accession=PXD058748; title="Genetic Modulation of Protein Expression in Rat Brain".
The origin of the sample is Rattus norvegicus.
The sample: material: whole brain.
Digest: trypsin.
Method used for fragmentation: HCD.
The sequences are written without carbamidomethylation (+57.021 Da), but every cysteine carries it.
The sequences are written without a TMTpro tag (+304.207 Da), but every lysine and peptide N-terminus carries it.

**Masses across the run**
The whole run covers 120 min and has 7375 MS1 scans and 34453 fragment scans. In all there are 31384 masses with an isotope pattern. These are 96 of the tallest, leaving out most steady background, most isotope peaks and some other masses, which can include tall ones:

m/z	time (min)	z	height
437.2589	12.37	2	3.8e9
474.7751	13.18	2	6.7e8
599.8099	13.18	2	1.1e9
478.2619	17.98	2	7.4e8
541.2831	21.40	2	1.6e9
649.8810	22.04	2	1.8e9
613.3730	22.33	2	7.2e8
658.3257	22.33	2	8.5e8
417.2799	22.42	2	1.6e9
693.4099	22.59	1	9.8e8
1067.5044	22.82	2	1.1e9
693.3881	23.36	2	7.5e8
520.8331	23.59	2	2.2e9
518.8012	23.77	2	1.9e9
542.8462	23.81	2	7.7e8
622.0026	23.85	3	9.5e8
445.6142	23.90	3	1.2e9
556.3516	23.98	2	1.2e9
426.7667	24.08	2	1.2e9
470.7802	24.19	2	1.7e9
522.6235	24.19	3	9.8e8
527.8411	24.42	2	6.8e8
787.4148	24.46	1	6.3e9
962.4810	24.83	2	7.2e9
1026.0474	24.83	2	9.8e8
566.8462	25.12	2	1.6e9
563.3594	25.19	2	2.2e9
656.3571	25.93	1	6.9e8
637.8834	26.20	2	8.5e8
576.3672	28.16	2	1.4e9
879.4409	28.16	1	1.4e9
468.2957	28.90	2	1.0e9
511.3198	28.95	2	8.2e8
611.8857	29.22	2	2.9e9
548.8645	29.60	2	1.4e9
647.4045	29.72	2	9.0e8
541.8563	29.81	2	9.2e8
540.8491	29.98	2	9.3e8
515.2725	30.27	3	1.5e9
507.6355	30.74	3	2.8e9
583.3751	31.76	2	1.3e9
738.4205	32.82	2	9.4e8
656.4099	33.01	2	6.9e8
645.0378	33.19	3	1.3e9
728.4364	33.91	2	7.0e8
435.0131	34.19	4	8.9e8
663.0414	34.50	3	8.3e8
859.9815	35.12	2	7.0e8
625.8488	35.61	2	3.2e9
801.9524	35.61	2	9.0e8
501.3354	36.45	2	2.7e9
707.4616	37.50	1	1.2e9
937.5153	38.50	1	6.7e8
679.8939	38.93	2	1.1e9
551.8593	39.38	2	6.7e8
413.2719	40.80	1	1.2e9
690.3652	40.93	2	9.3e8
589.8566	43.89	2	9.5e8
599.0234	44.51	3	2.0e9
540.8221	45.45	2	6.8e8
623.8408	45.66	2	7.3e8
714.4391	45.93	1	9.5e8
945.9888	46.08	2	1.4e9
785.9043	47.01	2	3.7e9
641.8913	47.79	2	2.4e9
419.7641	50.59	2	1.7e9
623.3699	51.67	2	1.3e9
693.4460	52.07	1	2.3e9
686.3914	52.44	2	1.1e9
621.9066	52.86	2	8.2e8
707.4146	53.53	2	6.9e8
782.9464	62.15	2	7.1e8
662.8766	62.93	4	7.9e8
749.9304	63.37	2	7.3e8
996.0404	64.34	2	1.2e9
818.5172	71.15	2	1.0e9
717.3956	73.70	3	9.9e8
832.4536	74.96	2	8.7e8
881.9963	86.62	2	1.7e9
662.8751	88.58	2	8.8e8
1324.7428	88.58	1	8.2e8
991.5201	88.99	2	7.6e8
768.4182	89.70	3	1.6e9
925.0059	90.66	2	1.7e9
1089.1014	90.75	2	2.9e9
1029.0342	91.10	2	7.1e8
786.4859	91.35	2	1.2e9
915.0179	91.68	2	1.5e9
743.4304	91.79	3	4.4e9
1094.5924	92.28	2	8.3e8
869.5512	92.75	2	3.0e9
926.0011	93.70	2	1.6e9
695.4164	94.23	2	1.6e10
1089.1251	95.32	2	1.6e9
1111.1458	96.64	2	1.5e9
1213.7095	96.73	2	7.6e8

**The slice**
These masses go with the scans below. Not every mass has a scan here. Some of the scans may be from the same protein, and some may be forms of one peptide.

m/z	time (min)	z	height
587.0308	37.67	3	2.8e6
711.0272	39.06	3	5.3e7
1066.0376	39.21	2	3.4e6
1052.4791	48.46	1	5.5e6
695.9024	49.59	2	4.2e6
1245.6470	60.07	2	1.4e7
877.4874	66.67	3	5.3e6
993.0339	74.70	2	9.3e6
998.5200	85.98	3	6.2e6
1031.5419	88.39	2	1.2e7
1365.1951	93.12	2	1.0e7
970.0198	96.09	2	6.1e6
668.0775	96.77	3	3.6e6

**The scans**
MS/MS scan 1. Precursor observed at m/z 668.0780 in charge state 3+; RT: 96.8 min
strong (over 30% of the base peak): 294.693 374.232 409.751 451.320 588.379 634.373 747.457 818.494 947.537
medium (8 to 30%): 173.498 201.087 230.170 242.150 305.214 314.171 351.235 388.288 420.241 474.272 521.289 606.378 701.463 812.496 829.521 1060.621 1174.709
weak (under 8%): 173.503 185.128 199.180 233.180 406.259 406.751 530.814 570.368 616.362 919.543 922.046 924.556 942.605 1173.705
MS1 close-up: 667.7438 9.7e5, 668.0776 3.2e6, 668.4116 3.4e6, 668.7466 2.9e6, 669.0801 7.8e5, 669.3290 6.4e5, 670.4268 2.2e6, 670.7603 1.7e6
Matched peaks: 185.128 -> internal-LA, 201.087 -> internal-AE, 242.150 -> internal-LQ, 294.693 -> y2²⁺, 305.214 -> cleaved tag, 314.171 -> internal-LAE, 351.235 -> y3²⁺, 406.751 -> y4-NH3²⁺, 420.241 -> b1, 451.320 -> y1, 521.289 -> b2, 570.368 -> y2-H2O, 588.379 -> y2, 606.378 -> a3, 616.362 -> b3-H2O, 634.373 -> b3, 701.463 -> y3, 747.457 -> b4, 812.496 -> y4-NH3, 818.494 -> b5, 829.521 -> y4, 919.543 -> a6, 942.605 -> y5, 947.537 -> b6, 1060.621 -> b7, 1173.705 -> b8, 1174.709 -> b8+i
Match: DTILAELLQIHK
Probability: 99%
Competing matches: none

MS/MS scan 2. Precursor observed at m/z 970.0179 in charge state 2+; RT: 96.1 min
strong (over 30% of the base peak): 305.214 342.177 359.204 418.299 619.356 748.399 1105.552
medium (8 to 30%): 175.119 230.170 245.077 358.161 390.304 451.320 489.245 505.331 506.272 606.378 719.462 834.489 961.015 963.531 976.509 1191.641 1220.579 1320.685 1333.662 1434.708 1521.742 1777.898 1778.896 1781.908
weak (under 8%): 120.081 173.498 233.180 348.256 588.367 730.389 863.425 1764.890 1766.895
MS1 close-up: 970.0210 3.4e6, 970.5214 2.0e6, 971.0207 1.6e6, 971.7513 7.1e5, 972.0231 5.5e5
Matched peaks: 120.081 -> immonium F, 175.119 -> y1, 245.077 -> internal-DE, 305.214 -> cleaved tag, 342.177 -> y3-NH3, 358.161 -> internal-IDE, 359.204 -> y3, 390.304 -> a1, 418.299 -> b1, 489.245 -> y4-NH3, 505.331 -> b2, 506.272 -> y4, 588.367 -> b3-H2O, 606.378 -> b3, 619.356 -> y5, 719.462 -> b4, 730.389 -> y6-H2O, 748.399 -> y6, 834.489 -> b5, 863.425 -> y7, 961.015 -> precursor-H2O²⁺, 963.531 -> b6, 976.509 -> y8, 1105.552 -> y9, 1191.641 -> b8, 1220.579 -> y10, 1320.685 -> b9, 1333.662 -> y11, 1434.708 -> y12, 1521.742 -> y13
Match: LSTIDELDELFPSR
Probability: 99%
Competing matches: none

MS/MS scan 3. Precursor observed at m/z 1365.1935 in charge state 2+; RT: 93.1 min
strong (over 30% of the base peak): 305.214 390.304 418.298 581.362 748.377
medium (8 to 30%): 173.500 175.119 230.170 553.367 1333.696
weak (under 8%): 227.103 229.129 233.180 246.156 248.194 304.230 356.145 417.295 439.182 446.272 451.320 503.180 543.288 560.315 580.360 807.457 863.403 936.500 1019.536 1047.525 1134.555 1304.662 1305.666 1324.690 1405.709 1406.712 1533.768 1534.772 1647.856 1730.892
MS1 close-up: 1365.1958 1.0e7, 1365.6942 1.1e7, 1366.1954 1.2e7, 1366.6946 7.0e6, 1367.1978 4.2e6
Matched peaks: 175.119 -> y1, 227.103 -> internal-PE, 229.129 -> y2-NH3, 246.156 -> y2, 305.214 -> cleaved tag, 356.145 -> internal-PEE, 390.304 -> a1, 418.298 -> b1, 446.272 -> y4, 503.180 -> internal-PEEM[Oxidation], 543.288 -> y5-NH3, 553.367 -> a2, 560.315 -> y5, 581.362 -> b2, 748.377 -> y7, 807.457 -> b4, 863.403 -> y8, 936.500 -> b5, 1019.536 -> b6-CH4SO, 1047.525 -> y10, 1134.555 -> y11, 1304.662 -> y13, 1305.666 -> y13+i, 1405.709 -> y14, 1406.712 -> y14+i, 1533.768 -> y15, 1534.772 -> y15+i
Match: IYPEEM[Oxidation]IQTGISAIDGMNSIAR
Probability: 99%
Competing matches: none

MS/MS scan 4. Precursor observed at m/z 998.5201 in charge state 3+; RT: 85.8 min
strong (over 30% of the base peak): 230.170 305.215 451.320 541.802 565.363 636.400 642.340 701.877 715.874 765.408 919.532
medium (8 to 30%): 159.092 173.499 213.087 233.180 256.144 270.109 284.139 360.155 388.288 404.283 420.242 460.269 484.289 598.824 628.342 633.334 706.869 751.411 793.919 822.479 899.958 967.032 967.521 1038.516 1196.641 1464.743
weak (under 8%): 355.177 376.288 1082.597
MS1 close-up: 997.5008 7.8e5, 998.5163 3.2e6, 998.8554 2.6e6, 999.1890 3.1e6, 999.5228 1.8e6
Matched peaks: 159.092 -> immonium W, 213.087 -> internal-PD, 256.144 -> internal-PW-CO, 270.109 -> internal-GPD, 284.139 -> internal-PW, 305.215 -> cleaved tag, 355.177 -> internal-PWA, 360.155 -> internal-PDF, 420.242 -> b1, 451.320 -> y1, 460.269 -> y5²⁺, 484.289 -> b3²⁺, 541.802 -> b4²⁺, 565.363 -> y2, 598.824 -> b5²⁺, 633.334 -> b6-H2O²⁺, 636.400 -> y3, 642.340 -> b6²⁺, 706.869 -> b7-H2O²⁺, 715.874 -> b7²⁺, 765.408 -> b8²⁺, 793.919 -> b9²⁺, 822.479 -> y4, 899.958 -> b11²⁺, 919.532 -> y5, 1082.597 -> b4, 1196.641 -> b5, 1464.743 -> y10
Match: DKDDNSFVGPDFEPWANK
Probability: 99%
Competing matches: none

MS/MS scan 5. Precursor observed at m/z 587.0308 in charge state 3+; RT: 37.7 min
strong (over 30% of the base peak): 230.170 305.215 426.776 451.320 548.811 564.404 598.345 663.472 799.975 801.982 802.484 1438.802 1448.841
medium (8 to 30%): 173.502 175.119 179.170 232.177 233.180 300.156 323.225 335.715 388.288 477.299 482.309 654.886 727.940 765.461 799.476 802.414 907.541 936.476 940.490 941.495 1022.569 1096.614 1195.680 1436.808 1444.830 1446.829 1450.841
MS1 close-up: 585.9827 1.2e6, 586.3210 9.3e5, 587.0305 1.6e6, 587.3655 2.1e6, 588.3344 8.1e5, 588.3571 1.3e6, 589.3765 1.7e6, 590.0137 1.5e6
Matched peaks: 305.215 -> cleaved tag, 426.776 -> b2²⁺, 451.320 -> y1, 548.811 -> b4²⁺, 564.404 -> y2, 598.345 -> b5²⁺, 654.886 -> b6²⁺, 663.472 -> y3, 907.541 -> y5, 1022.569 -> y6, 1096.614 -> b4, 1195.680 -> b5
Match: KDEDVLK
Probability: 99%
Competing matches: none

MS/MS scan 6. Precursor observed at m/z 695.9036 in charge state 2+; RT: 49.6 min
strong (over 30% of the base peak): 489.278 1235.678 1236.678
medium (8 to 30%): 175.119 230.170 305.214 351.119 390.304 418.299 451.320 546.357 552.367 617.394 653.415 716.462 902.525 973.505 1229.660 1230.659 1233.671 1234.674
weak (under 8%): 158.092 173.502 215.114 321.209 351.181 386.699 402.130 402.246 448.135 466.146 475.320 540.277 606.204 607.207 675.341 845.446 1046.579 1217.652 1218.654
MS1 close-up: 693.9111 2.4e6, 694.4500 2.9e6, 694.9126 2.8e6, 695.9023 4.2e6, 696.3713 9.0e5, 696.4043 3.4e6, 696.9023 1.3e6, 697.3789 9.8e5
Matched peaks: 158.092 -> y1-NH3, 175.119 -> y1, 215.114 -> y2-NH3, 305.214 -> cleaved tag, 390.304 -> a1, 402.246 -> y4, 418.299 -> b1, 475.320 -> b2, 489.278 -> y5, 546.357 -> b3, 617.394 -> b4, 675.341 -> y7, 716.462 -> b5, 845.446 -> y9, 902.525 -> b7, 973.505 -> y11, 1046.579 -> b9
Match: LGAAVADSGIGR
Probability: 99%
Competing matches: none

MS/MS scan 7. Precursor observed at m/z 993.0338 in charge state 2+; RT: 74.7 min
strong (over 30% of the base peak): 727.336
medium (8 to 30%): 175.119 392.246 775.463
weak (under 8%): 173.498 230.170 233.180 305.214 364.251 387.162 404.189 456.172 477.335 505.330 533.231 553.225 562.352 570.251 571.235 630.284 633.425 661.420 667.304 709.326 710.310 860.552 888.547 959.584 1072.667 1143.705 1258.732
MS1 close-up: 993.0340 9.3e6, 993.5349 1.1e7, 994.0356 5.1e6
Matched peaks: 175.119 -> y1, 305.214 -> cleaved tag, 364.251 -> a1, 387.162 -> y3-NH3, 392.246 -> b1, 404.189 -> y3, 456.172 -> internal-PEND, 477.335 -> a2, 505.330 -> b2, 533.231 -> y4, 553.225 -> internal-PPEND, 562.352 -> b3, 630.284 -> y5, 633.425 -> a4, 661.420 -> b4, 709.326 -> y6-H2O, 710.310 -> y6-NH3, 727.336 -> y6, 775.463 -> b5, 860.552 -> a6, 888.547 -> b6, 959.584 -> b7, 1072.667 -> b8, 1143.705 -> b9, 1258.732 -> b10
Match: SLGVNLALADPPENDR
Probability: 99%
Competing matches: none

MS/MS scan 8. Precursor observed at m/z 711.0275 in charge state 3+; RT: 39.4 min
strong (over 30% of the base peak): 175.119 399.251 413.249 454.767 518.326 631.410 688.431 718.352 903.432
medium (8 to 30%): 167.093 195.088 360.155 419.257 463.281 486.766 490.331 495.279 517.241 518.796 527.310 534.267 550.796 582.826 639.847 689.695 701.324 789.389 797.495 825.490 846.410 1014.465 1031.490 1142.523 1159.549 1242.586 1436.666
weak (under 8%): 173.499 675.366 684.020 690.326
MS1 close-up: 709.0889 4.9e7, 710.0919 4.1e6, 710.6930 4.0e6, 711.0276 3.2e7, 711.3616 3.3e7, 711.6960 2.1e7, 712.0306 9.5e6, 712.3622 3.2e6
Matched peaks: 167.093 -> internal-GH-CO, 175.119 -> y1, 195.088 -> internal-GH, 360.155 -> internal-PFD, 413.249 -> b5²⁺, 419.257 -> b1, 486.766 -> b6²⁺, 490.331 -> a2, 517.241 -> y4-NH3, 518.326 -> b2, 534.267 -> y4, 550.796 -> b7²⁺, 631.410 -> b3, 688.431 -> b4, 689.695 -> precursor-CH4SO³⁺, 701.324 -> y6-NH3, 718.352 -> y6, 789.389 -> y7, 797.495 -> a5, 825.490 -> b5, 846.410 -> y8, 903.432 -> y9, 1014.465 -> y10-NH3, 1031.490 -> y10, 1142.523 -> y11-NH3, 1159.549 -> y11, 1242.586 -> y12-CH4SO, 1436.666 -> y14-CH4SO
Match: NVLGHM[Oxidation]QQGGAPSPFDR
Probability: 99%
Competing matches: none

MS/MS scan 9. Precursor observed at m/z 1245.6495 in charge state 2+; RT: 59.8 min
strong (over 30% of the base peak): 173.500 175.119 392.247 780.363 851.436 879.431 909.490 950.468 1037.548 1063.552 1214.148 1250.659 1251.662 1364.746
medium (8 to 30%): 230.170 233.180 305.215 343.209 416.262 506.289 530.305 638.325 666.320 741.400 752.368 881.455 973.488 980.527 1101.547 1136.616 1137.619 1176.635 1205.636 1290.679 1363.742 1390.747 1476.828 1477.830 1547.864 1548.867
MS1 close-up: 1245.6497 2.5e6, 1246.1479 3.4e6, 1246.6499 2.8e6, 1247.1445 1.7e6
Matched peaks: 175.119 -> y1, 305.215 -> cleaved tag, 392.247 -> b1, 416.262 -> y4, 506.289 -> b2, 530.305 -> y5, 638.325 -> a3, 666.320 -> b3, 741.400 -> y8-CH4SO, 752.368 -> a4, 780.363 -> b4, 851.436 -> a5, 879.431 -> b5, 909.490 -> y10-CH4SO, 950.468 -> b6, 973.488 -> y10, 980.527 -> y11-CH4SO, 1037.548 -> y12-CH4SO, 1063.552 -> b7, 1101.547 -> y12, 1136.616 -> y13-CH4SO, 1137.619 -> y13-CH4SO+i, 1176.635 -> b8, 1250.659 -> y14-CH4SO, 1251.662 -> y14-CH4SO+i, 1290.679 -> b9, 1363.742 -> y15-CH4SO, 1364.746 -> y15-CH4SO+i, 1476.828 -> y16-CH4SO, 1477.830 -> y16-CH4SO+i, 1547.864 -> y17-CH4SO, 1548.867 -> y17-CH4SO+i
Match: SNCNVAIINVGAPAAGM[Oxidation]NAAVR
Probability: 99%
Competing matches: none

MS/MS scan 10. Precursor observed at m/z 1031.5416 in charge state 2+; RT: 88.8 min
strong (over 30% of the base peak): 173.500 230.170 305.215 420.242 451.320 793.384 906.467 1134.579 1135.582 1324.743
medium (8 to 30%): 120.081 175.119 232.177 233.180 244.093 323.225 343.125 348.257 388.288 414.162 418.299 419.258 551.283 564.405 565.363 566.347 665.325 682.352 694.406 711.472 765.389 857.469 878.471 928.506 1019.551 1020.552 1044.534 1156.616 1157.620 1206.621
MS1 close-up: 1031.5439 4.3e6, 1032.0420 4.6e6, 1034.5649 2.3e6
Matched peaks: 244.093 -> internal-EN, 305.215 -> cleaved tag, 420.242 -> b1, 451.320 -> y1, 551.283 -> b2, 565.363 -> y2, 665.325 -> b3, 694.406 -> y3, 765.389 -> a4, 793.384 -> b4, 857.469 -> y4, 878.471 -> a5, 906.467 -> b5, 928.506 -> y5, 1019.551 -> b6, 1020.552 -> b6+i, 1134.579 -> b7, 1135.582 -> b7+i, 1156.616 -> y7, 1157.620 -> y7+i
Match: DMNQILDAYENK
Probability: 99%
Competing matches: none

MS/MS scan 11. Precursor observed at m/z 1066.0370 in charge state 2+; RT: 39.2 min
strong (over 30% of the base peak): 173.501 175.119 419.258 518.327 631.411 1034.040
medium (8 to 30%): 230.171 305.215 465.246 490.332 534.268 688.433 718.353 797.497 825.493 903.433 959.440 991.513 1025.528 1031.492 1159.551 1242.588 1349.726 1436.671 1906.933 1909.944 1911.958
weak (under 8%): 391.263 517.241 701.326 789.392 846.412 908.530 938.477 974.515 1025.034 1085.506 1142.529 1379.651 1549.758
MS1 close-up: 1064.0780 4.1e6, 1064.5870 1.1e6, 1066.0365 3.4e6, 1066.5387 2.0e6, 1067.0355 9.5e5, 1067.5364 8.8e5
Same neutral mass as scan 8, at another charge and at about the same time. Recurring here: scan 8's y1, y4, y6, y7, y8, y9, y10 and y11.
Matched peaks: 175.119 -> y1, 305.215 -> cleaved tag, 391.263 -> a1, 419.258 -> b1, 490.332 -> a2, 517.241 -> y4-NH3, 518.327 -> b2, 534.268 -> y4, 631.411 -> b3, 688.433 -> b4, 701.326 -> y6-NH3, 718.353 -> y6, 789.392 -> y7, 797.497 -> a5, 825.493 -> b5, 846.412 -> y8, 903.433 -> y9, 908.530 -> b6-CH4SO, 1031.492 -> y10, 1034.040 -> precursor-CH4SO²⁺, 1142.529 -> y11-NH3, 1159.551 -> y11, 1242.588 -> y12-CH4SO, 1349.726 -> b11-CH4SO, 1379.651 -> y13-CH4SO, 1436.671 -> y14-CH4SO, 1549.758 -> y15-CH4SO
Match: NVLGHM[Oxidation]QQGGAPSPFDR
Probability: 99%
Competing matches: none

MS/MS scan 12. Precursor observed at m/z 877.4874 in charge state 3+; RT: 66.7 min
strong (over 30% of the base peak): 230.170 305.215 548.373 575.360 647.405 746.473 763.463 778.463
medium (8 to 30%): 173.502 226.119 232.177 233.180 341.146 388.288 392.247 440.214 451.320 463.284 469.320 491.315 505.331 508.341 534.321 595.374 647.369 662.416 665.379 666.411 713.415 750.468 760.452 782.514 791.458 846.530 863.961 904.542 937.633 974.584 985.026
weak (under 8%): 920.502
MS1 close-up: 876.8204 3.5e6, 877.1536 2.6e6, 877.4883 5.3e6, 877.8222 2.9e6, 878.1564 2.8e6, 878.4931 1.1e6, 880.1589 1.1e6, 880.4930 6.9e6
Matched peaks: 305.215 -> cleaved tag, 341.146 -> internal-ENP, 392.247 -> b1, 451.320 -> y1, 469.320 -> b3²⁺, 505.331 -> b2, 548.373 -> y2, 575.360 -> b5²⁺, 662.416 -> y3, 713.415 -> b7²⁺, 791.458 -> y4, 863.961 -> b10²⁺, 904.542 -> y5, 920.502 -> b11²⁺, 937.633 -> b3, 985.026 -> b12²⁺
Match: SLKPDFEGEDLENPK
Probability: 99%
Competing matches: none

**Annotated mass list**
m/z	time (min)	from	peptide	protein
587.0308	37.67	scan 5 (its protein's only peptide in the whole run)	KDEDVLK	Ddx39a (rests on one peptide)
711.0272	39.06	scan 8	NVLGHM[Oxidation]QQGGAPSPFDR	Pfkp
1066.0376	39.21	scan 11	NVLGHM[Oxidation]QQGGAPSPFDR	Pfkp
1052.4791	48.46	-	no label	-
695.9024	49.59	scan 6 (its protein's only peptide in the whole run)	LGAAVADSGIGR	Wnk1 (rests on one peptide)
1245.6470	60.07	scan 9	SNCNVAIINVGAPAAGM[Oxidation]NAAVR	Pfkp
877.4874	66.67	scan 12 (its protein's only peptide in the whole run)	SLKPDFEGEDLENPK	Ston2 (rests on one peptide)
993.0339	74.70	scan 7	SLGVNLALADPPENDR	Vps35l
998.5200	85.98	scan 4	DKDDNSFVGPDFEPWANK	Vps35l
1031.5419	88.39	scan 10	DMNQILDAYENK	Wars1
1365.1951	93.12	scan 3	IYPEEM[Oxidation]IQTGISAIDGMNSIAR	Atp6v1b2
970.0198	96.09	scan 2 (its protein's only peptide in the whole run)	LSTIDELDELFPSR	Slitrk4 (rests on one peptide)
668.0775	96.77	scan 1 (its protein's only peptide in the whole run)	DTILAELLQIHK	Atrx (rests on one peptide)

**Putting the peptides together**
- Scans 4 and 7: 2 peptides of VPS35 endosomal protein-sorting factor-like (Vps35l, Q5XI83). These scans cover residues 103-120 and 467-482 of its 936 residues.
- Scans 8, 9 and 11: 2 peptides of ATP-dependent 6-phosphofructokinase, platelet type (Pfkp, P47860). These scans cover residues 409-430 and 667-683 of its 788 residues.